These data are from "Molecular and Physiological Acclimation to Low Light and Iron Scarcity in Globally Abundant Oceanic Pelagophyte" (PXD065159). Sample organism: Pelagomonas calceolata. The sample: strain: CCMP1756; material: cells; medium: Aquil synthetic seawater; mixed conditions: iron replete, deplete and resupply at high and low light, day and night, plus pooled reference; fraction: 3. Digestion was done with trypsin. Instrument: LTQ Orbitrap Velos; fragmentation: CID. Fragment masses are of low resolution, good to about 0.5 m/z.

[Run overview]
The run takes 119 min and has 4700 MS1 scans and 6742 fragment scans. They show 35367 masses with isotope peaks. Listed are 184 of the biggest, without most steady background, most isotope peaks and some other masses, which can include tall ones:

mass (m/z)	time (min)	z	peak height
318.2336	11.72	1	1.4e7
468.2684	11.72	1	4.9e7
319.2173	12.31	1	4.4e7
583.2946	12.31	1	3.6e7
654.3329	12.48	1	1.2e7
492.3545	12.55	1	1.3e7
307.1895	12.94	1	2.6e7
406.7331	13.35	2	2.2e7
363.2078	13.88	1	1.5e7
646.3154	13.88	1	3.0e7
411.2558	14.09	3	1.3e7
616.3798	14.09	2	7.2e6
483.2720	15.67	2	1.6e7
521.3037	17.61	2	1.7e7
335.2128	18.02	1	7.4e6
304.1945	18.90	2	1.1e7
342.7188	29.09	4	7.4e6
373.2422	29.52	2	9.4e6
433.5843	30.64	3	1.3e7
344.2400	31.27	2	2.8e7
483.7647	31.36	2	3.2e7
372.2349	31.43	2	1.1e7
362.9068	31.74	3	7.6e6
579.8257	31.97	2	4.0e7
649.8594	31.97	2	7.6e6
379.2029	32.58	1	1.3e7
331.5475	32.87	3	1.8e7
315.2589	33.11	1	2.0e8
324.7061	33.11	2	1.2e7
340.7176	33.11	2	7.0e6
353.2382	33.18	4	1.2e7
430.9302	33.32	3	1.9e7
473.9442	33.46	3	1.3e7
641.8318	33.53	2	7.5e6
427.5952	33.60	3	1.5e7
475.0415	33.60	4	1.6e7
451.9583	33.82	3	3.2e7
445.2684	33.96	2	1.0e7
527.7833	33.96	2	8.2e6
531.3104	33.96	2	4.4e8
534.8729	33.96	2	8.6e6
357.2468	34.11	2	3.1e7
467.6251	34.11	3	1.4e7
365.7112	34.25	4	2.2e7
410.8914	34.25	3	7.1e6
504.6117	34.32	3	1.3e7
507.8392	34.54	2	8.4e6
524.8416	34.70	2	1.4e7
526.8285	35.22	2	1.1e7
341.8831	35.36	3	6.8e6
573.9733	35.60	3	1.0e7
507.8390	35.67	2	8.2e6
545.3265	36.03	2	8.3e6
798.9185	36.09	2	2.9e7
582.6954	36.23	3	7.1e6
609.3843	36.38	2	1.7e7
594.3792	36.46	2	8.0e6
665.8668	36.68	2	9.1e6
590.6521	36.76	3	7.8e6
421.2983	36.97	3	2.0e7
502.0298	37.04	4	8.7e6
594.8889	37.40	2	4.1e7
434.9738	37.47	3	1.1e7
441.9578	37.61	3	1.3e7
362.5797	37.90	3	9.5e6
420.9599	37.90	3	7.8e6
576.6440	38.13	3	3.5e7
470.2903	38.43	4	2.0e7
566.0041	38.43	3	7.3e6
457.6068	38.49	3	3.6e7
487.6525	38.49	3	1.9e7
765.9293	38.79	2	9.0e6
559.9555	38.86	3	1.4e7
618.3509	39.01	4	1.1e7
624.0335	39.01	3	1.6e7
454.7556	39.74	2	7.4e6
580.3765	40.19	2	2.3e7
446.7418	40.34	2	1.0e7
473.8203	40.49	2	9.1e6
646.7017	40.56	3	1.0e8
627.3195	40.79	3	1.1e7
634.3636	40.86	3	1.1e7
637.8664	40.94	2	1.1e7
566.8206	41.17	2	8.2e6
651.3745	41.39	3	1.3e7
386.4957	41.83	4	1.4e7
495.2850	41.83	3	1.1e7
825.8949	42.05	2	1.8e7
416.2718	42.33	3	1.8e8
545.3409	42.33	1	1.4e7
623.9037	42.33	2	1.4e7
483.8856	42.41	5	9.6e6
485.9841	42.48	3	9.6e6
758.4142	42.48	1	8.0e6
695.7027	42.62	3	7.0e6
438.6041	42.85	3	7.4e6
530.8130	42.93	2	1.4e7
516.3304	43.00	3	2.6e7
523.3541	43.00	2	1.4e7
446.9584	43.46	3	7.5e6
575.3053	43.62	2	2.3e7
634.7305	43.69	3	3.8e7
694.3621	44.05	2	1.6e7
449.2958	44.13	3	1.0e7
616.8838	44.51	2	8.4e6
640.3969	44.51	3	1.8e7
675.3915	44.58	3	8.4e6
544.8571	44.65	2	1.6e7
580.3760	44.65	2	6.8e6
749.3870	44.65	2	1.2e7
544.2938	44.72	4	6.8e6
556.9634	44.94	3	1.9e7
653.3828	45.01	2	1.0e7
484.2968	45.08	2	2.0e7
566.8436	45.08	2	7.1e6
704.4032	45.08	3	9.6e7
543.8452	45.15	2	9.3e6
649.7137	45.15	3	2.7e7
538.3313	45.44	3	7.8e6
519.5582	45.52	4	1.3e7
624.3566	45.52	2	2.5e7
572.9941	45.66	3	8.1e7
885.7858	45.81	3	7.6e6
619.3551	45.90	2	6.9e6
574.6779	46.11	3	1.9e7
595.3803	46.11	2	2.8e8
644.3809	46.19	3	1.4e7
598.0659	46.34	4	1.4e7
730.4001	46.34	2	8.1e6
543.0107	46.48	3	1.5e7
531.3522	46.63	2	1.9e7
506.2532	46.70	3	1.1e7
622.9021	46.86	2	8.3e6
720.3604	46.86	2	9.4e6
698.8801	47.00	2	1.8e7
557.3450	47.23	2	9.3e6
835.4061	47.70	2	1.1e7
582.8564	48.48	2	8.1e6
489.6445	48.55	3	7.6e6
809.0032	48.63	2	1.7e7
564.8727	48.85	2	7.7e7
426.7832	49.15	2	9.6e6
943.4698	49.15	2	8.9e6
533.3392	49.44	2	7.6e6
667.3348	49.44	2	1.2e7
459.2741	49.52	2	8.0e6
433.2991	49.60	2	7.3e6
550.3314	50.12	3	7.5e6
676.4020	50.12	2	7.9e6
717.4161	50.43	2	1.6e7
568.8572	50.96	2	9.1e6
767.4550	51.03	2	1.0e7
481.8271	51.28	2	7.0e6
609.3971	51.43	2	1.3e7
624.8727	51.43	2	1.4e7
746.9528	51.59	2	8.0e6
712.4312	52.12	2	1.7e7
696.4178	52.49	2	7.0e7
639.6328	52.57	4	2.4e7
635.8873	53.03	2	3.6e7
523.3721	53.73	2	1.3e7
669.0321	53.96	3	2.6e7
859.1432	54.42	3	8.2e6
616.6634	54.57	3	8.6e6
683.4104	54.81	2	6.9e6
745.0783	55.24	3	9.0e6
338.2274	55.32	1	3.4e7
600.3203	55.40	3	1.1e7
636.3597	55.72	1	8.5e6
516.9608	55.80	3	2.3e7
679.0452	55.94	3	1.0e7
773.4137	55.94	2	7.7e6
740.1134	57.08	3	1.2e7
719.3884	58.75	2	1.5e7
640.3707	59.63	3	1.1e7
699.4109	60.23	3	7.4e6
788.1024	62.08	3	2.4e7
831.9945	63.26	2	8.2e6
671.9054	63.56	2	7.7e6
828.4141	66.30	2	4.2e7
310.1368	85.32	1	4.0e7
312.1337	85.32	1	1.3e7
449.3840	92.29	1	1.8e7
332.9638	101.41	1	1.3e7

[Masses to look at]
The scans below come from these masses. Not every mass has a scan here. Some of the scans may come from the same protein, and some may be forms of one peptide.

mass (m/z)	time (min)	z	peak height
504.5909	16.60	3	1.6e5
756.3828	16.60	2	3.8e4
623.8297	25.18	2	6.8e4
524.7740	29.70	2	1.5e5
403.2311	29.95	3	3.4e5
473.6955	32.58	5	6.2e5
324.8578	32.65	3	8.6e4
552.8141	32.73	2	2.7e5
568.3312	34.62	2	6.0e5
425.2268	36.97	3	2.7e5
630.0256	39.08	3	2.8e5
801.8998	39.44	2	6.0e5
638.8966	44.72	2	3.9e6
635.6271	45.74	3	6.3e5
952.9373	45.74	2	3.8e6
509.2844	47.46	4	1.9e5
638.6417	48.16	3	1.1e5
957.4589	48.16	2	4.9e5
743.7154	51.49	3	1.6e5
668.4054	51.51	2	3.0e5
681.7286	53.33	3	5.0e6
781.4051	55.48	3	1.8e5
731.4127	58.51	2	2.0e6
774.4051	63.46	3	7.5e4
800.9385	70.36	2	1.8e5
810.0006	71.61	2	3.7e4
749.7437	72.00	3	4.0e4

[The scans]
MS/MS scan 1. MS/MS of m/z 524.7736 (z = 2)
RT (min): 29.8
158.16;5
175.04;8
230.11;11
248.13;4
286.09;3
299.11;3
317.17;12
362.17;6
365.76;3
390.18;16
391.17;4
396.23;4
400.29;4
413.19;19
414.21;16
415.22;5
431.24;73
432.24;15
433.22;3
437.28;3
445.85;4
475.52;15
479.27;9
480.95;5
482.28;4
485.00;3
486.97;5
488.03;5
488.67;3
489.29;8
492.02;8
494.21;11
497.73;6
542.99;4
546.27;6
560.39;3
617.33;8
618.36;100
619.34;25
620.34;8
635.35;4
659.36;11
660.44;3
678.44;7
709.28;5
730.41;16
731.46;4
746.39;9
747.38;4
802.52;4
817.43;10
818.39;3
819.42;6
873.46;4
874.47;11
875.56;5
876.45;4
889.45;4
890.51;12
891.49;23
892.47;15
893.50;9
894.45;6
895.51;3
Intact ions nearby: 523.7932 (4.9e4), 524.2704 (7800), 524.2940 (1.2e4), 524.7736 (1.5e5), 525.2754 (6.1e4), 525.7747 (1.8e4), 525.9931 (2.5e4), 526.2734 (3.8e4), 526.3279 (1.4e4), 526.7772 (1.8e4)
Matched peaks:
175.04 y_1 +R
431.24 y_4 +QAG
546.27 y_5 +D
659.36 y_6 +L
390.18 b_1 +[TMT6plex]-C[Carbamidomethyl]
618.36 b_3 +LD
746.39 b_4 +Q
817.43 b_5 +A
874.47 b_6 +G
158.16 y_1-NH3
413.19 y_4-H2O
362.17 a_1
391.17 b_1 isotope
432.24 y_4 isotope
619.34 b_3 isotope
660.44 y_6 isotope
747.38 b_4 isotope
818.39 b_5 isotope
875.56 b_6 isotope
Assignment: [TMT6plex]-C[Carbamidomethyl]LDQAGR, 0.90

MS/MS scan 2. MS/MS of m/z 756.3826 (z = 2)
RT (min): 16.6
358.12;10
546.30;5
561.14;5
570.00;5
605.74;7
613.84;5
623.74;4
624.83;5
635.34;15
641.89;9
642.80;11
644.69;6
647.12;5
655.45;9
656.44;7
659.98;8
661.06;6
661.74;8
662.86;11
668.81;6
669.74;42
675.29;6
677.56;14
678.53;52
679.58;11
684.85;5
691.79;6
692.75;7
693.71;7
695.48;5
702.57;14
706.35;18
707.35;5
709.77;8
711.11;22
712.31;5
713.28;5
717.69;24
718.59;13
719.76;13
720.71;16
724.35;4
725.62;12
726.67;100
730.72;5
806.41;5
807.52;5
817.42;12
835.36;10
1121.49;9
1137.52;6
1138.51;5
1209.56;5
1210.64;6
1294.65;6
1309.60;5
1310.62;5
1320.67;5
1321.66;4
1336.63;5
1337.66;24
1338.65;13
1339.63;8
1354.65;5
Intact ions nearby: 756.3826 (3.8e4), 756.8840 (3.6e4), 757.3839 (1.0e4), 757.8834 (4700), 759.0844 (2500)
Matched peaks:
546.30 y_5
706.35 y_6 +C[Carbamidomethyl]
835.36 y_7 +E
358.12 b_1 +[TMT6plex]-Q
677.56 b_3 +YR
806.41 b_4 +E
1138.51 b_7 +C[Carbamidomethyl]AT
1209.56 b_8 +A
1337.66 b_9 +Q
669.74 b_9²⁺
817.42 y_7-H2O
1137.52 y_9-NH3
1121.49 b_7-NH3
1320.67 b_9-NH3
707.35 y_6 isotope
1321.66 b_9-NH3 isotope
1338.65 b_9 isotope
Assignment: [TMT6plex]-QYREC[Carbamidomethyl]ATAQR, 0.99

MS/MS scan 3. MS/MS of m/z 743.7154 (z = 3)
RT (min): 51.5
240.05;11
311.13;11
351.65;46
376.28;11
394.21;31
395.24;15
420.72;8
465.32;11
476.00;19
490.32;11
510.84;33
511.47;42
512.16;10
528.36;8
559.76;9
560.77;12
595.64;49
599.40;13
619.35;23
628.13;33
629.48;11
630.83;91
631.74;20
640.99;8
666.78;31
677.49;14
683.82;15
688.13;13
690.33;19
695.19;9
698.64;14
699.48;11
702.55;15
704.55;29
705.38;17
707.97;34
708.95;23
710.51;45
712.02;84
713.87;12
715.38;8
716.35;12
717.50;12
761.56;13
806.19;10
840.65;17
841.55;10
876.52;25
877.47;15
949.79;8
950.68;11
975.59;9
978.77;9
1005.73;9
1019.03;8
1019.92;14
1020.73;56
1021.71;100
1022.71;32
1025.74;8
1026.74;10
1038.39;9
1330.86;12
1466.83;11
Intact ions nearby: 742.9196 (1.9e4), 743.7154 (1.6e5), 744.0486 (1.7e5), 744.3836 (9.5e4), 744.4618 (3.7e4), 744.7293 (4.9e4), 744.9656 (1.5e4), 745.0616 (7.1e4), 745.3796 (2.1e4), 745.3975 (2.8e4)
Matched peaks:
490.32 y_4
619.35 y_5 +E
690.33 y_6 +A
876.52 y_8 +DA
975.59 y_9 +V
666.78 y_12²⁺ +QND
695.19 y_13²⁺ +G
528.36 b_3 +[TMT6plex]-LAN
599.40 b_4 +A
840.65 b_6 +QL
1025.74 b_8 +GQ
628.13 b_10²⁺ +ND
677.49 b_11²⁺ +V
806.19 b_14²⁺ +DAA
978.77 b_17²⁺ +EDT
710.51 b_5-NH3
1019.03 b_18-H2O²⁺
761.56 y_7 or b_13-H2O²⁺
841.55 b_6 isotope
877.47 y_8 isotope
Assignment: [TMT6plex]-LANAQLGQNDVDAAEDTVR, 0.99

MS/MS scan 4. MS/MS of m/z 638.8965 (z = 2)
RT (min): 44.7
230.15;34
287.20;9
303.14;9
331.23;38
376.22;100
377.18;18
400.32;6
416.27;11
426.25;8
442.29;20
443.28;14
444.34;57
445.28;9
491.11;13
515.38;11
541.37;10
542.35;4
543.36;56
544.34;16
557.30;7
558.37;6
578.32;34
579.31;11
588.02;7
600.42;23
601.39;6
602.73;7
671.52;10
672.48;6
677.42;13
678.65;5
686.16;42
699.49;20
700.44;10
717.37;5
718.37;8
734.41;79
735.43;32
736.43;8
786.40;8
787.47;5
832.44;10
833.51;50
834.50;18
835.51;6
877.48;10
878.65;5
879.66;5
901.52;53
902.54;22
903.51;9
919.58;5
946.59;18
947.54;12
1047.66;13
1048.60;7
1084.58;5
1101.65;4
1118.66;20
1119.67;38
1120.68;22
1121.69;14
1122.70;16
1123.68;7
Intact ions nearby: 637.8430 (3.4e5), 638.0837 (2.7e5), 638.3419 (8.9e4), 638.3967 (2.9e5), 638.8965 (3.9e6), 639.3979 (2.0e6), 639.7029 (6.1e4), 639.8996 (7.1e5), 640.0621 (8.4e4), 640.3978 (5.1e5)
Matched peaks:
376.22 y_1 +K[TMT6plex]
578.32 y_3 +SD
677.42 y_4 +V
734.41 y_5 +G
833.51 y_6 +V
946.59 y_7 +L
331.23 b_1 +[TMT6plex]-T
444.34 b_2 +L
543.36 b_3 +V
600.42 b_4 +G
699.49 b_5 +V
786.40 b_6 +S
901.52 b_7 +D
717.37 y_5-NH3
426.25 b_2-H2O
303.14 a_1
416.27 a_2
515.38 a_3
671.52 a_5
377.18 y_1 isotope
445.28 b_2 isotope
544.34 b_3 isotope
579.31 y_3 isotope
601.39 b_4 isotope
700.44 b_5 isotope
735.43 y_5 isotope
787.47 b_6 isotope
834.50 y_6 isotope
902.54 b_7 isotope
947.54 y_7 isotope
Assignment: [TMT6plex]-TLVGVSDK[TMT6plex], 0.99

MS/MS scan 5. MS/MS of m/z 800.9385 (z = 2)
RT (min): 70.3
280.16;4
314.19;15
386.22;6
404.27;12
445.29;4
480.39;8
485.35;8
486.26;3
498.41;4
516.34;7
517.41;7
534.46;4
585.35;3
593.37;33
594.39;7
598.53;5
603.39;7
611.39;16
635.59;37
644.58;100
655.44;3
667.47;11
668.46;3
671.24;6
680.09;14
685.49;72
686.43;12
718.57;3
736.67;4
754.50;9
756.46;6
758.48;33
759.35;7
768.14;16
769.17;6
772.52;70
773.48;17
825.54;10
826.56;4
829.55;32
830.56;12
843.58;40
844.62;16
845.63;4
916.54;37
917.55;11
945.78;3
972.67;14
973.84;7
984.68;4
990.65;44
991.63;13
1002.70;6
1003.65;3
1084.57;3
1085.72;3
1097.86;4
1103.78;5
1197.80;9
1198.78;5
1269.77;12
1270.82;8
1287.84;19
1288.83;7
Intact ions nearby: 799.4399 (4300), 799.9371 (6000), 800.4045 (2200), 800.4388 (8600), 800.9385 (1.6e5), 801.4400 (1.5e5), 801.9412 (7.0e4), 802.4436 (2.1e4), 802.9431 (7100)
Matched peaks:
404.27 y_4
517.41 y_5 +L
685.49 y_7 +PA
772.52 y_8 +S
843.58 y_9 +A
990.65 y_10 +F
1103.78 y_11 +L
1287.84 y_13 +PS
644.58 y_13²⁺
680.09 y_14²⁺ +A
736.67 y_15²⁺ +L
314.19 b_3 +[Acetyl]-SLA
498.41 b_5 +PS
611.39 b_6 +L
758.48 b_7 +F
829.55 b_8 +A
916.54 b_9 +S
1084.57 b_11 +PA
1197.80 b_12 +L
386.22 y_4-H2O
667.47 y_7-H2O
754.50 y_8-H2O
825.54 y_9-H2O
972.67 y_10-H2O
1269.77 y_13-H2O
635.59 y_13-H2O²⁺
480.39 b_5-H2O
593.37 b_6-H2O
686.43 y_7 isotope
759.35 b_7 isotope
773.48 y_8 isotope
830.56 b_8 isotope
844.62 y_9 isotope
917.55 b_9 isotope
973.84 y_10-H2O isotope
991.63 y_10 isotope
1198.78 b_12 isotope
1270.82 y_13-H2O isotope
1288.83 y_13 isotope
Assignment: [Acetyl]-SLAPSLFASPALGTAR, 0.99

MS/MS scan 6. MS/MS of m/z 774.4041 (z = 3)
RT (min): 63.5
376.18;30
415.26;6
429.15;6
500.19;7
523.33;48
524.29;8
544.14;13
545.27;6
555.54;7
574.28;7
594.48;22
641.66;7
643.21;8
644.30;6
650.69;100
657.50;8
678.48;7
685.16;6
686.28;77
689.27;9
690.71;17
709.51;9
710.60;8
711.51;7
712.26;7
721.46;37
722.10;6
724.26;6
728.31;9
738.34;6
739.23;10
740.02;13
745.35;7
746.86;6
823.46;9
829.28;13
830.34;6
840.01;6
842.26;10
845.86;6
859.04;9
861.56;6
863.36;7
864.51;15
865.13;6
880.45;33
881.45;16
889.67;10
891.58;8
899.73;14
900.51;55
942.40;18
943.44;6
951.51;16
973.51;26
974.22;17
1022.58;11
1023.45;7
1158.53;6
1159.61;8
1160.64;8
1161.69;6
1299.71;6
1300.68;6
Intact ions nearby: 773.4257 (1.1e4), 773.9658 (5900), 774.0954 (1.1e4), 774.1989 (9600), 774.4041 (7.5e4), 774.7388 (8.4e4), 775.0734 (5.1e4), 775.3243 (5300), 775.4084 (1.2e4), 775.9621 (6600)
Matched peaks:
376.18 y_1 +K[TMT6plex]
523.33 y_2 +F
594.48 y_3 +A
709.51 y_4 +D
823.46 y_5 +N
880.45 y_6 +G
951.51 y_7 +A
1022.58 y_8 +A
690.71 y_9²⁺ +K[TMT6plex]
746.86 y_10²⁺ +L
840.01 y_12²⁺ +DA
889.67 y_13²⁺ +V
544.14 b_5
643.21 b_6 +V
829.28 b_8 +DA
942.40 b_9 +L
1299.71 b_10 +K[TMT6plex]
650.69 b_10²⁺
686.28 b_11²⁺ +A
721.46 b_12²⁺ +A
864.51 b_15²⁺ +GND
899.73 b_16²⁺ +A
973.51 b_17²⁺ +F
524.29 y_2 isotope
545.27 b_5 isotope
830.34 b_8 isotope
881.45 y_6 isotope
943.44 b_9 isotope
1023.45 y_8 isotope
1300.68 b_10 isotope
Assignment: [Acetyl]-ADDAEVDALK[TMT6plex]AAGNDAFK[TMT6plex], 0.99

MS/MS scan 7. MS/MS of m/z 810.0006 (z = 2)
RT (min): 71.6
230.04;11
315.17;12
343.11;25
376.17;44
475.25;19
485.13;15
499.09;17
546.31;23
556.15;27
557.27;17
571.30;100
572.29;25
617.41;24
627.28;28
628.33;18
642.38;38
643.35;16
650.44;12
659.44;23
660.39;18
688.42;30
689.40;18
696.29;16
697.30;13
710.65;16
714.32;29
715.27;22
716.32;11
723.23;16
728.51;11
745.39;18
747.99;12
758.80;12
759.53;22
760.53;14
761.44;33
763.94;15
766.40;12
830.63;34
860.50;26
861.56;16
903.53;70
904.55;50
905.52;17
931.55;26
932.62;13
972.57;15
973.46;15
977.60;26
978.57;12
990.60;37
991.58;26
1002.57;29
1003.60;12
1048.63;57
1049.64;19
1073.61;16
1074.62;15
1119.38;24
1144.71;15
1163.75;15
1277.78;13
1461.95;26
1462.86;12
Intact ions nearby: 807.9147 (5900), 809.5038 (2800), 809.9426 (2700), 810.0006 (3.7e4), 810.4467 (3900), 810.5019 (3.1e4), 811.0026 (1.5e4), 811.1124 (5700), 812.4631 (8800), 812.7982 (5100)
Matched peaks:
376.17 y_1 +K[TMT6plex]
475.25 y_2 +V
546.31 y_3 +A
617.41 y_4 +A
688.42 y_5 +A
759.53 y_6 +A
830.63 y_7 +A
977.60 y_8 +F
1048.63 y_9 +A
1163.75 y_10 +D
343.11 b_1 +[TMT6plex]-L
571.30 b_3 +LD
642.38 b_4 +A
860.50 b_6 +FA
931.55 b_7 +A
1002.57 b_8 +A
1073.61 b_9 +A
1144.71 b_10 +A
315.17 a_1
761.44 a_5
903.53 a_7
572.29 b_3 isotope
643.35 b_4 isotope
760.53 y_6 isotope
861.56 b_6 isotope
932.62 b_7 isotope
978.57 y_8 isotope
1003.60 b_8 isotope
1049.64 y_9 isotope
Assignment: [TMT6plex]-LLDAFAAAAAVK[TMT6plex], 0.99

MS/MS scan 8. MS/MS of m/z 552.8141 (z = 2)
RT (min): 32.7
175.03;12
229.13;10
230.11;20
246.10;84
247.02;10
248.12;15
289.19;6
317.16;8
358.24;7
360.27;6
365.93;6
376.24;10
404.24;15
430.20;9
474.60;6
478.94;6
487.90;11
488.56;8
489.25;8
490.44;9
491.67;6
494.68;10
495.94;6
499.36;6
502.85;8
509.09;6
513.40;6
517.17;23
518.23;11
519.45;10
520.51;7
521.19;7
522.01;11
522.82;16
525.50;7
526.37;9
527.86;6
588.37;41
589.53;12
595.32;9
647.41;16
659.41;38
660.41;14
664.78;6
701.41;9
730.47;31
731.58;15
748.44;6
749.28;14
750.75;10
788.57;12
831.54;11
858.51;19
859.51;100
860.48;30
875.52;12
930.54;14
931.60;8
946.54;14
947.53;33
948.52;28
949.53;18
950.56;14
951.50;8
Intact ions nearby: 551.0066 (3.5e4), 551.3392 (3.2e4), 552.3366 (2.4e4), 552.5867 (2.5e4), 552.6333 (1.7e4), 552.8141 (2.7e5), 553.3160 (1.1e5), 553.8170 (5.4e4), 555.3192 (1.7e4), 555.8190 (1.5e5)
Matched peaks:
175.03 y_1 +R
246.10 y_2 +A
588.37 y_6
701.41 y_7 +I
788.57 y_8 +S
317.16 b_1 +[TMT6plex]-S
404.24 b_2 +S
659.41 b_5 +IAA
730.47 b_6 +A
859.51 b_7 +E
930.54 b_8 +A
229.13 y_2-NH3
358.24 y_3-NH3
289.19 a_1
376.24 a_2
489.25 a_3
831.54 a_7
517.17 y_5 or b_3
589.53 y_6 isotope
660.41 b_5 isotope
731.58 b_6 isotope
860.48 b_7 isotope
931.60 b_8 isotope
Assignment: [TMT6plex]-SSIAAAEAR, 0.99

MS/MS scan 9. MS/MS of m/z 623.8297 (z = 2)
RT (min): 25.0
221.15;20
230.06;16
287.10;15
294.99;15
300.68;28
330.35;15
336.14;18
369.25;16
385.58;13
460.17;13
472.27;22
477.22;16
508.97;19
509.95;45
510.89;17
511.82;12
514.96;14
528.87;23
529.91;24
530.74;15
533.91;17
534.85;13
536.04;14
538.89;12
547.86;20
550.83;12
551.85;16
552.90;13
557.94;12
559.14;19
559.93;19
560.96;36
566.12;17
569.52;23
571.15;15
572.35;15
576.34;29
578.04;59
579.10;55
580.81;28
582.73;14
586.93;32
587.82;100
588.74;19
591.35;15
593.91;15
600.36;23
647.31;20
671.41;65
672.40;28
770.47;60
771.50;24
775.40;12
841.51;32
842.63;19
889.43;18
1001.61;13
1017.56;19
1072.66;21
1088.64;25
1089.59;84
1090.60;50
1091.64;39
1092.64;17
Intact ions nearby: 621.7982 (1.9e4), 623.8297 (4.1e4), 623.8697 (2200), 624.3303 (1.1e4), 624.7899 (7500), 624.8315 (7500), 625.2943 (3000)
Matched peaks:
477.22 y_4
576.34 y_5 +V
647.31 y_6 +A
775.40 y_7 +Q
889.43 y_8 +N
287.10 b_1 +[TMT6plex]-G
472.27 b_3 +AN
600.36 b_4 +Q
671.41 b_5 +A
770.47 b_6 +V
841.51 b_7 +A
1001.61 b_8 +C[Carbamidomethyl]
1072.66 b_9 +A
330.35 a_2
572.35 a_4
672.40 b_5 isotope
771.50 b_6 isotope
842.63 b_7 isotope
Assignment: [TMT6plex]-GANQAVAC[Carbamidomethyl]AR, 0.99

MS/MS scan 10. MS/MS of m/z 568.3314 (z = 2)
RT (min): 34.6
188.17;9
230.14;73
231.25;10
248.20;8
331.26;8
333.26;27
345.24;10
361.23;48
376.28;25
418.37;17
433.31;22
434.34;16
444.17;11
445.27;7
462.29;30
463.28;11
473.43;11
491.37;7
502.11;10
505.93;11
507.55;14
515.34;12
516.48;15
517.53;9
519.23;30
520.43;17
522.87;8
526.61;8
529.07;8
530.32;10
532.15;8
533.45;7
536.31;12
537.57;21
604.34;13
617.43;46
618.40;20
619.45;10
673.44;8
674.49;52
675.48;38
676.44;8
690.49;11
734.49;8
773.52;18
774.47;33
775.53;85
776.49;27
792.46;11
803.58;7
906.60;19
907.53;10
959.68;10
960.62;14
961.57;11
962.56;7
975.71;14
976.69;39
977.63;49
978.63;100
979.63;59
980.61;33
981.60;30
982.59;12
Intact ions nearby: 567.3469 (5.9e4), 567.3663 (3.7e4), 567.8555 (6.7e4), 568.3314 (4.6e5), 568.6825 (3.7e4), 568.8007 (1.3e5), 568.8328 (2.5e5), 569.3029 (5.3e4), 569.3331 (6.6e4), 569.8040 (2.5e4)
Matched peaks:
376.28 y_1 +K[TMT6plex]
433.31 y_2 +G
617.43 y_4 +PS
674.49 y_5 +G
775.53 y_6 +T
361.23 b_1 +[TMT6plex]-M
462.29 b_2 +T
519.23 b_3 +G
444.17 b_2-H2O
333.26 a_1
491.37 a_3
463.28 b_2 isotope
618.40 y_4 isotope
776.49 y_6 isotope
Assignment: [TMT6plex]-MTGPSGK[TMT6plex], 0.95

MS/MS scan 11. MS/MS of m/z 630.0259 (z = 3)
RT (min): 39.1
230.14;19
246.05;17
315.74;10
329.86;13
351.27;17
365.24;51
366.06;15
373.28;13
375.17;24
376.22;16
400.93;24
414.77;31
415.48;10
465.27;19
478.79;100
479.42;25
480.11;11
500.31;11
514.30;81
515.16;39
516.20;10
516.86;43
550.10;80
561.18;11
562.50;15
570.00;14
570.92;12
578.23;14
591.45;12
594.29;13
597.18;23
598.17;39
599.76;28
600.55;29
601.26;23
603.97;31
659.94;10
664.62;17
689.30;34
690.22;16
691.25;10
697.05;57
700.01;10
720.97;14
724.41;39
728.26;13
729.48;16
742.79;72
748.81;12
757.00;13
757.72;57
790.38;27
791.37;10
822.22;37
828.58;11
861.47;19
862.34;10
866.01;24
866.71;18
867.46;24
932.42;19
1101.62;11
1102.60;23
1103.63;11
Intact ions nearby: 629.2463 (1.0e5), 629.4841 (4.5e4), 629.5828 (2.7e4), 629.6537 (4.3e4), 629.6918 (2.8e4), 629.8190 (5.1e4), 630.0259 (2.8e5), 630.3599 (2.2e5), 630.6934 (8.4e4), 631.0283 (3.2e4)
Matched peaks:
246.05 y_2 +AR
375.17 y_3 +E
561.18 y_5 +AD
689.30 y_7 +GA
790.38 y_8 +T
861.47 y_9 +A
932.42 y_10 +A
329.86 b_2²⁺ +[TMT6plex]-K[TMT6plex]A
729.48 b_3 +A
365.24 b_3²⁺
828.58 b_4 +V
414.77 b_4²⁺
478.79 b_5²⁺ +Q
514.30 b_6²⁺ +A
550.10 b_7²⁺ +A
600.55 b_8²⁺ +T
664.62 b_10²⁺ +GA
700.01 b_11²⁺ +A
757.72 b_12²⁺ +D
822.22 b_13²⁺ +E
690.22 y_7 isotope
791.37 y_8 isotope
862.34 y_9 isotope
Assignment: [TMT6plex]-K[TMT6plex]AAVQAATGAADEAR, 0.99

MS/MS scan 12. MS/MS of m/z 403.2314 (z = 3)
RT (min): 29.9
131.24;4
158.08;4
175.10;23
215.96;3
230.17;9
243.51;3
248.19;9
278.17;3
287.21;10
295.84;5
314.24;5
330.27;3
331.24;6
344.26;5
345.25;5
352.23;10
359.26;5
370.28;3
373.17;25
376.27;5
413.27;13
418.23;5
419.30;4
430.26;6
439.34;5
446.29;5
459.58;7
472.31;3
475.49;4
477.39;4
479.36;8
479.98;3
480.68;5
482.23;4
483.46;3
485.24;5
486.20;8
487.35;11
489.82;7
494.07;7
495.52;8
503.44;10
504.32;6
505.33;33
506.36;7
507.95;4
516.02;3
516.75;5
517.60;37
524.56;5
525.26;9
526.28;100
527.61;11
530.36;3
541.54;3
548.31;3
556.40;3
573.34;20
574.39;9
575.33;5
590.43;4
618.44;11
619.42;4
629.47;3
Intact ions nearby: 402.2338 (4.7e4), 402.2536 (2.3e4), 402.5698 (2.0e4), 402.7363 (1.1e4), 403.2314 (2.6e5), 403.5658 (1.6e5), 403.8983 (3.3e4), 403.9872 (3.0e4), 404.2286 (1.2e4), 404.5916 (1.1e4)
Matched peaks:
175.10 y_1 +R
590.43 y_4 +C[Carbamidomethyl]VR
352.23 y_5²⁺ +L
418.23 b_2 +[TMT6plex]-TS
505.33 b_3 +S
618.44 b_4 +L
517.60 b_7²⁺ +C[Carbamidomethyl]VR
413.27 y_3-NH3
573.34 y_4-NH3
487.35 b_3-H2O
506.36 b_3 isotope
574.39 y_4-NH3 isotope
619.42 b_4 isotope
Assignment: [TMT6plex]-TSSLC[Carbamidomethyl]VRR, 0.80

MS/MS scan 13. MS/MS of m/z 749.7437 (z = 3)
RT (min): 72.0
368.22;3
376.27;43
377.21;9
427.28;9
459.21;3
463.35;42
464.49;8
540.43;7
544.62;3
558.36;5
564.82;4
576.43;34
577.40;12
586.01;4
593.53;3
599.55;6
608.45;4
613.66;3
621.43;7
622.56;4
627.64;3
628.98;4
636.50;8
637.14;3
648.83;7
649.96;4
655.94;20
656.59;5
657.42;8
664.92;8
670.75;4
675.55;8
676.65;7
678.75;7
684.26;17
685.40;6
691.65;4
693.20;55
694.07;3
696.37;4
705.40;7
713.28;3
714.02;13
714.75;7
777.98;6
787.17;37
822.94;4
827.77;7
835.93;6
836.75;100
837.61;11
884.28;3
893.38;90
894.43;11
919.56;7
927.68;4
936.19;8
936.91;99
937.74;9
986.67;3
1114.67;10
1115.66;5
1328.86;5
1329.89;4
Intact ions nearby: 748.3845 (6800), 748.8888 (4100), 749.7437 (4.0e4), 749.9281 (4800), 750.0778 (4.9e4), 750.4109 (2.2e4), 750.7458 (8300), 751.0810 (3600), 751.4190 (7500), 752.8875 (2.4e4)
Matched peaks:
376.27 y_1 +K[TMT6plex]
463.35 y_2 +S
576.43 y_3 +I
675.55 y_4 +V
919.56 y_6 +DE
648.83 y_9²⁺ +YTI
1114.67 b_8
608.45 b_9²⁺ +T
1328.86 b_10 +I
664.92 b_10²⁺
787.17 b_12²⁺ +DE
836.75 b_13²⁺ +V
893.38 b_14²⁺ +I
936.91 b_15²⁺ +S
657.42 y_4-H2O
655.94 b_10-H2O²⁺
377.21 y_1 isotope
1329.89 b_10 isotope
Assignment: [TMT6plex]-SFLDTTGYTIDEVISK[TMT6plex], 0.99

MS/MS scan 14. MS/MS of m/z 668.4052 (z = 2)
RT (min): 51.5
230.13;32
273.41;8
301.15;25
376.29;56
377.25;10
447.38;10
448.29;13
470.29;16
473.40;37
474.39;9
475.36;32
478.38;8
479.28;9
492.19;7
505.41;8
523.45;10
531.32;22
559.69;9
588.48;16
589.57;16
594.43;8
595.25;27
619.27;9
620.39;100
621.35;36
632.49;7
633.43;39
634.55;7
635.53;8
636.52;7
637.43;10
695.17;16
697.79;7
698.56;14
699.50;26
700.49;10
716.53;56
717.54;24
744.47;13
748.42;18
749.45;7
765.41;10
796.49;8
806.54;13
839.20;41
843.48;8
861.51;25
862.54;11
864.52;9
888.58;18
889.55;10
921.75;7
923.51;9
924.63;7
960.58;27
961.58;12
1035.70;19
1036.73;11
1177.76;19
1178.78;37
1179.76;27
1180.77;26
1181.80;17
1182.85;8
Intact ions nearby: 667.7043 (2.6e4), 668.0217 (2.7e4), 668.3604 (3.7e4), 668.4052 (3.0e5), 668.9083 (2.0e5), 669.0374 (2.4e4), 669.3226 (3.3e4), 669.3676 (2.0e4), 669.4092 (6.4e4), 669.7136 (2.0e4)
Matched peaks:
376.29 y_1 +K[TMT6plex]
475.36 y_2 +V
588.48 y_3 +L
716.53 y_4 +Q
888.58 y_6 +GD
1035.70 y_7 +F
301.15 b_1 +[TMT6plex]-A
448.29 b_2 +F
505.41 b_3 +G
620.39 b_4 +D
748.42 b_5 +Q
861.51 b_6 +L
960.58 b_7 +V
698.56 y_4-H2O
699.50 y_4-NH3
843.48 b_6-H2O
377.25 y_1 isotope
621.35 b_4 isotope
700.49 y_4-NH3 isotope
717.54 y_4 isotope
749.45 b_5 isotope
862.54 b_6 isotope
889.55 y_6 isotope
961.58 b_7 isotope
1036.73 y_7 isotope
Assignment: [TMT6plex]-AFGDQLVK[TMT6plex], 0.99

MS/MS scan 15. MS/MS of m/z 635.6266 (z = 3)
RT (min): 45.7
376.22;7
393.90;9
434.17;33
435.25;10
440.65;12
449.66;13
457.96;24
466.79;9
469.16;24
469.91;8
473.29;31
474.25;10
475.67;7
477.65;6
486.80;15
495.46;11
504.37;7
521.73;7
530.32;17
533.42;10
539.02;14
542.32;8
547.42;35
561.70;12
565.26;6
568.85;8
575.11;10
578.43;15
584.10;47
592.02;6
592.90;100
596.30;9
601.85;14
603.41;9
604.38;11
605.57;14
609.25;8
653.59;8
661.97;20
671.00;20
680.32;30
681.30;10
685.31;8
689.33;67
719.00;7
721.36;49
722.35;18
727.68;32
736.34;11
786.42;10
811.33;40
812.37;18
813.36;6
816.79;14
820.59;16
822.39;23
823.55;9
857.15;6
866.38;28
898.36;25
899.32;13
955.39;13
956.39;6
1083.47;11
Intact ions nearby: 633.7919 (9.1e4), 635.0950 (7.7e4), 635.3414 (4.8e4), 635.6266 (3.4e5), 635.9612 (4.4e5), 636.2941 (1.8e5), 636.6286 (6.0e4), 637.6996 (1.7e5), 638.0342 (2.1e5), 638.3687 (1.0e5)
Matched peaks:
434.17 y_3 +C[Carbamidomethyl]VR
547.42 y_4 +L
721.36 y_6 +SS
822.39 y_7 +T
475.67 y_8²⁺ +Q
504.37 y_9²⁺ +G
565.26 b_3 +[TMT6plex]-YGD
680.32 b_4 +D
811.33 b_5 +M
898.36 b_6 +S
955.39 b_7 +G
1083.47 b_8 +Q
542.32 b_8²⁺
592.90 b_9²⁺ +T
736.34 b_12²⁺ +SSL
816.79 b_13²⁺ +C[Carbamidomethyl]
866.38 b_14²⁺ +V
469.16 b_7-H2O²⁺
533.42 b_8-H2O²⁺
671.00 y_12²⁺ or b_11-H2O²⁺
435.25 y_3 isotope
681.30 b_4 isotope
722.35 y_6 isotope
812.37 b_5 isotope
823.55 y_7 isotope
899.32 b_6 isotope
956.39 b_7 isotope
Assignment: [TMT6plex]-YGDDMSGQTSSLC[Carbamidomethyl]VR, 0.99

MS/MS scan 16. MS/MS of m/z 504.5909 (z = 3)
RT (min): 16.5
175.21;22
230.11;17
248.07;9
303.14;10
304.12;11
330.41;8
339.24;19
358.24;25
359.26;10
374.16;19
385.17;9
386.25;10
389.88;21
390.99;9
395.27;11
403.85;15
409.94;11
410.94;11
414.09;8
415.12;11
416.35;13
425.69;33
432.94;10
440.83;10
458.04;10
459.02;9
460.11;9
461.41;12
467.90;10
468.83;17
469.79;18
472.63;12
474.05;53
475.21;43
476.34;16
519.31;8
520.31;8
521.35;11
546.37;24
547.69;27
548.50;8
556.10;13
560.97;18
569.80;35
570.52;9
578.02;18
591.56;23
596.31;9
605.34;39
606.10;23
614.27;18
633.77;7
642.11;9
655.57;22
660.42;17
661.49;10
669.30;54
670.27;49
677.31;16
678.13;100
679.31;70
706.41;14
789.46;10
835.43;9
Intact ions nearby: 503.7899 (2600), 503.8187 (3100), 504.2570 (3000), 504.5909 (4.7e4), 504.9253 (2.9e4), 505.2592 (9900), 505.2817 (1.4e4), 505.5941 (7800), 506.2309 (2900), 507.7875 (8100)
Same neutral mass as scan 2, at another charge and at about the same time. Recurring here: that scan's b_1, b_3, b_9²⁺, y_5, y_6 and y_7.
Matched peaks:
175.21 y_1 +R
303.14 y_2 +Q
374.16 y_3 +A
546.37 y_5 +AT
706.41 y_6 +C[Carbamidomethyl]
835.43 y_7 +E
578.02 y_9²⁺ +YR
358.24 b_1 +[TMT6plex]-Q
521.35 b_2 +Y
677.31 b_3 +R
339.24 b_3²⁺
403.85 b_4²⁺ +E
519.31 b_6²⁺ +C[Carbamidomethyl]A
569.80 b_7²⁺ +T
605.34 b_8²⁺ +A
669.30 b_9²⁺ +Q
789.46 b_4-NH3
660.42 b_3-NH3 or b_9-H2O²⁺
Assignment: [TMT6plex]-QYREC[Carbamidomethyl]ATAQR, 0.99

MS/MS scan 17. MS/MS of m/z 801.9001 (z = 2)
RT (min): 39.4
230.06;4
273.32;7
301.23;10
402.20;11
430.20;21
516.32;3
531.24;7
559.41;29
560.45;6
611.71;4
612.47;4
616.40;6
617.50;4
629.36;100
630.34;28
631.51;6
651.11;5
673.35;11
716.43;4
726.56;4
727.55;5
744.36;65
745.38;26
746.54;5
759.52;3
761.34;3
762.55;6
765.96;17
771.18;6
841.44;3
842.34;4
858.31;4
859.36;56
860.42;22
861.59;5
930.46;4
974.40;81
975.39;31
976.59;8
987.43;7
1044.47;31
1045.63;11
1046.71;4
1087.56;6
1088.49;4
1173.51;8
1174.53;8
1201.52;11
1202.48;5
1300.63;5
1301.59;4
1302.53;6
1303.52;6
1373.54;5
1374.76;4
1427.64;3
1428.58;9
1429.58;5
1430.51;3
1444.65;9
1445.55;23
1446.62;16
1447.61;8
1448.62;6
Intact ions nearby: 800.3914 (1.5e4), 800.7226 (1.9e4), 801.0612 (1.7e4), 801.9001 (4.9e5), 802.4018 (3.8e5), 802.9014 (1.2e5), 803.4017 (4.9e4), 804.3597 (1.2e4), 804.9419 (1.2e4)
Matched peaks:
516.32 y_5
629.36 y_6 +L
859.36 y_8 +DD
930.46 y_9 +A
987.43 y_10 +G
1044.47 y_11 +G
1173.51 y_12 +E
1302.53 y_13 +E
301.23 b_1 +[TMT6plex]-A
430.20 b_2 +E
559.41 b_3 +E
616.40 b_4 +G
673.35 b_5 +G
974.40 b_8 +ADD
1087.56 b_9 +L
1201.52 b_10 +N
1300.63 b_11 +V
1428.58 b_13 +GA
273.32 a_1
531.24 a_3
716.43 a_6
402.20 y_4 or a_2
744.36 y_7 or b_6
560.45 b_3 isotope
630.34 y_6 isotope
860.42 y_8 isotope
975.39 b_8 isotope
1045.63 y_11 isotope
1088.49 b_9 isotope
1202.48 b_10 isotope
1301.59 b_11 isotope
1303.52 y_13 isotope
1429.58 b_13 isotope
Assignment: [TMT6plex]-AEEGGADDLNVGAR, 0.99

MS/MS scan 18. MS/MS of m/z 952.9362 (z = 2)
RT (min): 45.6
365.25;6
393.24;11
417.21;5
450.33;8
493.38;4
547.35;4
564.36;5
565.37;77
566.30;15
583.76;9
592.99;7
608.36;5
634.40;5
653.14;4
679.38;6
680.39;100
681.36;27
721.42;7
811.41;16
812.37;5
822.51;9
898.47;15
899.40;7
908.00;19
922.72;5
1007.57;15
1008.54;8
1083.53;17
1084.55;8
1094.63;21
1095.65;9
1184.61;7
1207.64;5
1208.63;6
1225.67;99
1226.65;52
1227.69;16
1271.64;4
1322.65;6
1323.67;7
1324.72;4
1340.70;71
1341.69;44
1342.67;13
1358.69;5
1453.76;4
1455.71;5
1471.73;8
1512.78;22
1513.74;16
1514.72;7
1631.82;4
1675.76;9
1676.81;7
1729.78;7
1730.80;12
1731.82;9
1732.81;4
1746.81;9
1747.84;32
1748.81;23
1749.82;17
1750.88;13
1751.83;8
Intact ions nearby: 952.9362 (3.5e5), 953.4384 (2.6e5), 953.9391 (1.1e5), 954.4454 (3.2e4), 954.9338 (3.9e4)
Same neutral mass as scan 15, at another charge and at about the same time. Recurring here: that scan's b_3, b_4, b_5, b_6, b_8, y_6 and y_7.
Matched peaks:
634.40 y_5
721.42 y_6 +S
822.51 y_7 +T
1007.57 y_9 +GQ
1094.63 y_10 +S
1225.67 y_11 +M
1340.70 y_12 +D
1455.71 y_13 +D
1512.78 y_14 +G
393.24 b_1 +[TMT6plex]-Y
450.33 b_2 +G
565.37 b_3 +D
680.39 b_4 +D
811.41 b_5 +M
898.47 b_6 +S
1083.53 b_8 +GQ
1184.61 b_9 +T
1271.64 b_10 +S
1358.69 b_11 +S
1471.73 b_12 +L
1631.82 b_13 +C[Carbamidomethyl]
1730.80 b_14 +V
417.21 y_3-NH3
1207.64 y_11-H2O
1208.63 y_11-NH3
1322.65 y_12-H2O
1323.67 y_12-NH3
1453.76 b_12-H2O
365.25 a_1
566.30 b_3 isotope
681.36 b_4 isotope
812.37 b_5 isotope
899.40 b_6 isotope
1008.54 y_9 isotope
1084.55 b_8 isotope
1095.65 y_10 isotope
1226.65 y_11 isotope
1324.72 y_12-NH3 isotope
1341.69 y_12 isotope
1513.74 y_14 isotope
1731.82 b_14 isotope
Assignment: [TMT6plex]-YGDDMSGQTSSLC[Carbamidomethyl]VR, 0.99

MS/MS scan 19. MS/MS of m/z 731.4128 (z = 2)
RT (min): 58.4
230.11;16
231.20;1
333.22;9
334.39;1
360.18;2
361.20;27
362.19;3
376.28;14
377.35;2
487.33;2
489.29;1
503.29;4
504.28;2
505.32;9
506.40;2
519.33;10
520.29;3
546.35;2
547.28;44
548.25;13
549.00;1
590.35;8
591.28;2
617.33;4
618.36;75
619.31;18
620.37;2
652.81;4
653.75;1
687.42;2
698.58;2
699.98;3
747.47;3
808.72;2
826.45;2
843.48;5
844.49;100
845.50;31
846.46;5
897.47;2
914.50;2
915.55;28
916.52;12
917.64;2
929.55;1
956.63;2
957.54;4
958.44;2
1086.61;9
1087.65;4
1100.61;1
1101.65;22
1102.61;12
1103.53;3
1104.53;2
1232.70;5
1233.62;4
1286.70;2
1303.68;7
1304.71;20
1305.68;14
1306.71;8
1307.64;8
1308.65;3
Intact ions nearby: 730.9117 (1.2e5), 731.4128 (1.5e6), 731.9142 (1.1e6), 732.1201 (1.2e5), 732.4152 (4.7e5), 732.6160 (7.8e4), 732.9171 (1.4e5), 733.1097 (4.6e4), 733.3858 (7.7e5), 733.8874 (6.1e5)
Matched peaks:
376.28 y_1 +K[TMT6plex]
505.32 y_2 +E
747.47 y_4 +EL
844.49 y_5 +P
915.55 y_6 +A
1101.65 y_7 +W
361.20 b_1 +[TMT6plex]-M
547.28 b_2 +W
957.54 b_6
1086.61 b_7 +E
333.22 a_1
519.33 a_2
590.35 a_3
618.36 y_3 or b_3
362.19 b_1 isotope
377.35 y_1 isotope
506.40 y_2 isotope
548.25 b_2 isotope
845.50 y_5 isotope
916.52 y_6 isotope
958.44 b_6 isotope
1087.65 b_7 isotope
1102.61 y_7 isotope
Assignment: [TMT6plex]-MWAPELEK[TMT6plex], 0.99

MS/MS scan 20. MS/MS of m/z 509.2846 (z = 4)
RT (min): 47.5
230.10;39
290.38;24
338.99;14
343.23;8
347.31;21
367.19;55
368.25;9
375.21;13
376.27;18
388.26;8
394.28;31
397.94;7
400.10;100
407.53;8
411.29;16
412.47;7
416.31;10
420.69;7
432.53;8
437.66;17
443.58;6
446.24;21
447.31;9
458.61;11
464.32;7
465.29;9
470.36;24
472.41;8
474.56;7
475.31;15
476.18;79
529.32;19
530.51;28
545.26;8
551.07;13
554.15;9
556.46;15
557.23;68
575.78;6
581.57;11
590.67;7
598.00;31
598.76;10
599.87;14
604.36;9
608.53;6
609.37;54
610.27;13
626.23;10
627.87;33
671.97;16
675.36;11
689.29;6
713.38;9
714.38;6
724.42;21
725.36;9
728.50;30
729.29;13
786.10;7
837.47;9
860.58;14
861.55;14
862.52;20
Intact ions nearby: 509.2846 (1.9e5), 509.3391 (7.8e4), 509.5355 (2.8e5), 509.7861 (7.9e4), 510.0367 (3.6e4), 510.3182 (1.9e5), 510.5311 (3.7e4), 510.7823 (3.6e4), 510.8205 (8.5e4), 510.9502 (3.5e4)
Matched peaks:
375.21 y_3 +LSR
446.24 y_4 +A
609.37 y_5 +Y
724.42 y_6 +D
837.47 y_7 +L
598.00 y_8²⁺ +K[TMT6plex]
728.50 y_10²⁺ +NF
367.19 b_1 +[TMT6plex]-H
464.32 b_2 +P
290.38 b_3²⁺ +D
347.31 b_4²⁺ +N
420.69 b_5²⁺ +F
400.10 b_6³⁺ +K[TMT6plex]
713.38 b_8²⁺ +LD
476.18 b_8³⁺
675.36 b_4-H2O
368.25 b_1 isotope
610.27 y_5 isotope
725.36 y_6 isotope
Assignment: [TMT6plex]-HPDNFK[TMT6plex]LDYALSR, 0.99

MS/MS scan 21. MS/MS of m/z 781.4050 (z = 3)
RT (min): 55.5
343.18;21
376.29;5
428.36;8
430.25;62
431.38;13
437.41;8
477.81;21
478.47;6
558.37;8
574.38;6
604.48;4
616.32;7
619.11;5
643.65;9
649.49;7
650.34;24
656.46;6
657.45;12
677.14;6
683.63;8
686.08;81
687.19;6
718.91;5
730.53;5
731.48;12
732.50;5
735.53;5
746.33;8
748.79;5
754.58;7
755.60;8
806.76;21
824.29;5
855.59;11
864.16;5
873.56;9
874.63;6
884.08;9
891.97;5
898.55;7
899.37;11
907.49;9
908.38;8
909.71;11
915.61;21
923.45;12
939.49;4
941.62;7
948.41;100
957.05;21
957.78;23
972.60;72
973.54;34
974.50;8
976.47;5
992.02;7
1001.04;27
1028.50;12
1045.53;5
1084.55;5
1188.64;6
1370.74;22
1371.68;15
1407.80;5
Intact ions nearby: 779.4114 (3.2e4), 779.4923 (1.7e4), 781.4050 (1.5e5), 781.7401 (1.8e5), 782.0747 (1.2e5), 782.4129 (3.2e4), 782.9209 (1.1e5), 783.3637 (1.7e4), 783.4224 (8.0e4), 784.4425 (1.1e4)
Matched peaks:
430.25 y_4
616.32 y_6 +SV
731.48 y_7 +D
1045.53 y_10 +DQA
1370.74 y_13 +PDL
686.08 y_13²⁺
735.53 y_14²⁺ +V
558.37 b_4
657.45 b_5 +V
873.56 b_7 +DT
972.60 b_8 +V
649.49 b_11²⁺ +PDL
806.76 b_14²⁺ +DQA
864.16 b_15²⁺ +D
907.49 b_16²⁺ +S
957.05 b_17²⁺ +V
1084.55 b_20²⁺ +SPA
1028.50 y_10-NH3
884.08 y_17-H2O²⁺
754.58 b_6-H2O
898.55 b_16-H2O²⁺
948.41 b_17-H2O²⁺
343.18 y_3 or b_1
431.38 y_4 isotope
732.50 y_7 isotope
874.63 b_7 isotope
973.54 b_8 isotope
1371.68 y_13 isotope
Assignment: [TMT6plex]-IGASVDTVPDLDQADSVSPAR, 0.90

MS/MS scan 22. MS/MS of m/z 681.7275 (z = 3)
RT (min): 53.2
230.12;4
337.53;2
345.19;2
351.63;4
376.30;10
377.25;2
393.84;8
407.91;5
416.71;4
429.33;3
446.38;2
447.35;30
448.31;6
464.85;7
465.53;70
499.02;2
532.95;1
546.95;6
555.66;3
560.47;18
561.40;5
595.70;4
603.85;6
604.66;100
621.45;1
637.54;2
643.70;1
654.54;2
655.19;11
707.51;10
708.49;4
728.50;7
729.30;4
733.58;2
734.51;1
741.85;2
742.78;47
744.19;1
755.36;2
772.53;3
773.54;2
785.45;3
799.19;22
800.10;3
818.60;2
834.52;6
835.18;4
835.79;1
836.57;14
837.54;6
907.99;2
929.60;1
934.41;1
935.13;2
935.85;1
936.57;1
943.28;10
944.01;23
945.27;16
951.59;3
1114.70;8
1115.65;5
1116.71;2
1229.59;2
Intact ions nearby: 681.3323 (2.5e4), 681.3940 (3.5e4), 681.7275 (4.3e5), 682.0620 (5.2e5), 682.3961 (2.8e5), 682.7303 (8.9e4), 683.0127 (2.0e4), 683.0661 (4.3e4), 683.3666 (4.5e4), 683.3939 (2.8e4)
Matched peaks:
376.30 y_1 +K[TMT6plex]
447.35 y_2 +A
560.47 y_3 +I
707.51 y_4 +F
836.57 y_5 +E
951.59 y_6 +D
1114.70 y_7 +Y
407.91 b_3²⁺ +[TMT6plex]-K[TMT6plex]NI
929.60 b_4 +D
465.53 b_4²⁺
546.95 b_5²⁺ +Y
604.66 b_6²⁺ +D
742.78 b_8²⁺ +EF
799.19 b_9²⁺ +I
834.52 b_10²⁺ +A
429.33 y_2-H2O
818.60 y_5-H2O
377.25 y_1 isotope
448.31 y_2 isotope
561.40 y_3 isotope
708.49 y_4 isotope
837.54 y_5 isotope
1115.65 y_7 isotope
Assignment: [TMT6plex]-K[TMT6plex]NIDYDEFIAK[TMT6plex], 0.99

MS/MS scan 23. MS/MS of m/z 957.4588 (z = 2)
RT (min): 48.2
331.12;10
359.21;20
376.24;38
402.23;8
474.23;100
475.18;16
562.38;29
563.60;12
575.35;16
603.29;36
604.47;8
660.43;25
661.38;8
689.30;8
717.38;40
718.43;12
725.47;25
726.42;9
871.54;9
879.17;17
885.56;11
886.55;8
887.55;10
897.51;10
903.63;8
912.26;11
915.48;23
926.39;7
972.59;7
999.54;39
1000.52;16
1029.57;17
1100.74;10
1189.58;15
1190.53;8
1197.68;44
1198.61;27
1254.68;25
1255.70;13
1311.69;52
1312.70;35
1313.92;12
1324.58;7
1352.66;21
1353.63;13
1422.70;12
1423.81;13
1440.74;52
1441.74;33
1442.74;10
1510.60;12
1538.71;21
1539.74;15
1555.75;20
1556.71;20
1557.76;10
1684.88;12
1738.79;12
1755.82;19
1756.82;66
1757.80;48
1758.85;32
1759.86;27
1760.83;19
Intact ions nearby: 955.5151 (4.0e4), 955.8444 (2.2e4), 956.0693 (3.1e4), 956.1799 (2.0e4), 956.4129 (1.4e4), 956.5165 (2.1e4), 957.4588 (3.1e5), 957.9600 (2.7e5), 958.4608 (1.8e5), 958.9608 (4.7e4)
Matched peaks:
376.24 y_1 +K[TMT6plex]
562.38 y_2 +W
725.47 y_3 +Y
885.56 y_4 +C[Carbamidomethyl]
999.54 y_6 +GG
1197.68 y_8 +PT
1254.68 y_9 +G
1311.69 y_10 +G
1440.74 y_11 +E
1555.75 y_12 +D
359.21 b_1 +[TMT6plex]-E
474.23 b_2 +D
603.29 b_3 +E
660.43 b_4 +G
717.38 b_5 +G
915.48 b_7 +PT
972.59 b_8 +G
1029.57 b_9 +G
1189.58 b_10 +C[Carbamidomethyl]
1352.66 b_11 +Y
1538.71 b_12 +W
1422.70 y_11-H2O
897.51 b_7-H2O
331.12 a_1
575.35 a_3
689.30 a_5
1324.58 a_11
475.18 b_2 isotope
604.47 b_3 isotope
661.38 b_4 isotope
718.43 b_5 isotope
726.42 y_3 isotope
1000.52 y_6 isotope
1190.53 b_10 isotope
1198.61 y_8 isotope
1255.70 y_9 isotope
1312.70 y_10 isotope
1353.63 b_11 isotope
1441.74 y_11 isotope
1539.74 b_12 isotope
1556.71 y_12 isotope
Assignment: [TMT6plex]-EDEGGPTGGC[Carbamidomethyl]YWK[TMT6plex], 0.99

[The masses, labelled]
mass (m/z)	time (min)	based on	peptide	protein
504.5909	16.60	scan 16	[TMT6plex]-QYREC[Carbamidomethyl]ATAQR	Uncharacterized protein (A0A8J2STX4)
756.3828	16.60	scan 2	[TMT6plex]-QYREC[Carbamidomethyl]ATAQR	Uncharacterized protein (A0A8J2STX4)
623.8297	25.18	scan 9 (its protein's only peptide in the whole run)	[TMT6plex]-GANQAVAC[Carbamidomethyl]AR	Ribokinase (A0A8J2S7Y1) (rests on one peptide)
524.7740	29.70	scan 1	[TMT6plex]-C[Carbamidomethyl]LDQAGR	Uncharacterized protein (A0A8J2SVW3)
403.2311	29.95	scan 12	[TMT6plex]-TSSLC[Carbamidomethyl]VRR (uncertain)	ferredoxin--NADP(+) reductase (A0A8J2ST07), if the peptide is right
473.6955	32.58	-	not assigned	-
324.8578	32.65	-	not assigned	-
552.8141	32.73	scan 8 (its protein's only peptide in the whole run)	[TMT6plex]-SSIAAAEAR	Uncharacterized protein (A0A8J2T2L7) (rests on one peptide)
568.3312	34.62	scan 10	[TMT6plex]-MTGPSGK[TMT6plex]	ferredoxin--NADP(+) reductase (A0A8J2ST07)
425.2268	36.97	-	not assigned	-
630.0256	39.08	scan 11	[TMT6plex]-K[TMT6plex]AAVQAATGAADEAR	Uncharacterized protein (A0A8J2SKX6)
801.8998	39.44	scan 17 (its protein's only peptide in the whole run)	[TMT6plex]-AEEGGADDLNVGAR	Anoctamin transmembrane domain-containing protein (A0A8J2S5F9) (rests on one peptide)
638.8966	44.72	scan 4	[TMT6plex]-TLVGVSDK[TMT6plex]	Uncharacterized protein (A0A8J2STX4)
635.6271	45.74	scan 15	[TMT6plex]-YGDDMSGQTSSLC[Carbamidomethyl]VR	ferredoxin--NADP(+) reductase (A0A8J2ST07)
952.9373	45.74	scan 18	[TMT6plex]-YGDDMSGQTSSLC[Carbamidomethyl]VR	ferredoxin--NADP(+) reductase (A0A8J2ST07)
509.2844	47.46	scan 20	[TMT6plex]-HPDNFK[TMT6plex]LDYALSR	ferredoxin--NADP(+) reductase (A0A8J2ST07)
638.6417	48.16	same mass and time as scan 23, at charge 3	[TMT6plex]-EDEGGPTGGC[Carbamidomethyl]YWK[TMT6plex]	Uncharacterized protein (A0A8J2STX4)
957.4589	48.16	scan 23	[TMT6plex]-EDEGGPTGGC[Carbamidomethyl]YWK[TMT6plex]	Uncharacterized protein (A0A8J2STX4)
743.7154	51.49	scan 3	[TMT6plex]-LANAQLGQNDVDAAEDTVR	Uncharacterized protein (A0A8J2SKX6)
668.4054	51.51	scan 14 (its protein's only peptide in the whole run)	[TMT6plex]-AFGDQLVK[TMT6plex]	Uncharacterized protein (A0A8J2SWR8) (rests on one peptide)
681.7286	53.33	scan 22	[TMT6plex]-K[TMT6plex]NIDYDEFIAK[TMT6plex]	ferredoxin--NADP(+) reductase (A0A8J2ST07)
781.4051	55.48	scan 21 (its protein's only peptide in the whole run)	[TMT6plex]-IGASVDTVPDLDQADSVSPAR	Uncharacterized protein (A0A7S4EAQ9) (rests on one peptide)
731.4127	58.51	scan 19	[TMT6plex]-MWAPELEK[TMT6plex]	Uncharacterized protein (A0A8J2STX4)
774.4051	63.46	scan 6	[Acetyl]-ADDAEVDALK[TMT6plex]AAGNDAFK[TMT6plex]	Uncharacterized protein (A0A8J2SKX6)
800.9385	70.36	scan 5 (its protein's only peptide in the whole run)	[Acetyl]-SLAPSLFASPALGTAR	RRM Nup35-type domain-containing protein (A0A8J2SRQ8) (rests on one peptide)
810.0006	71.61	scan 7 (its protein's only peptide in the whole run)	[TMT6plex]-LLDAFAAAAAVK[TMT6plex]	Imidazoleglycerol-phosphate dehydratase (A0A8J2X2M7) (rests on one peptide)
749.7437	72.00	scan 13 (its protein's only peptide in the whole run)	[TMT6plex]-SFLDTTGYTIDEVISK[TMT6plex]	LOV domain-containing protein (A0A6S8VEK6) (rests on one peptide)

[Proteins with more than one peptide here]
- Scans 2, 4, 16, 19 and 23: 4 peptides of Uncharacterized protein (PECAL_4P01680, A0A8J2STX4). These scans cover residues 106-123, 336-348 and 444-451 of its 475 residues.
- Scans 3, 6 and 11: 3 peptides of Uncharacterized protein (PECAL_4P15760, A0A8J2SKX6). These scans cover residues 2-19, 81-99 and 128-142 of its 263 residues.
- Scans 10, 15, 18, 20 and 22: 4 peptides of ferredoxin--NADP(+) reductase (PECAL_5P09640, A0A8J2ST07). These scans cover residues 154-168, 203-209, 281-293 and 349-359 of its 371 residues. Scan 12 may belong here too.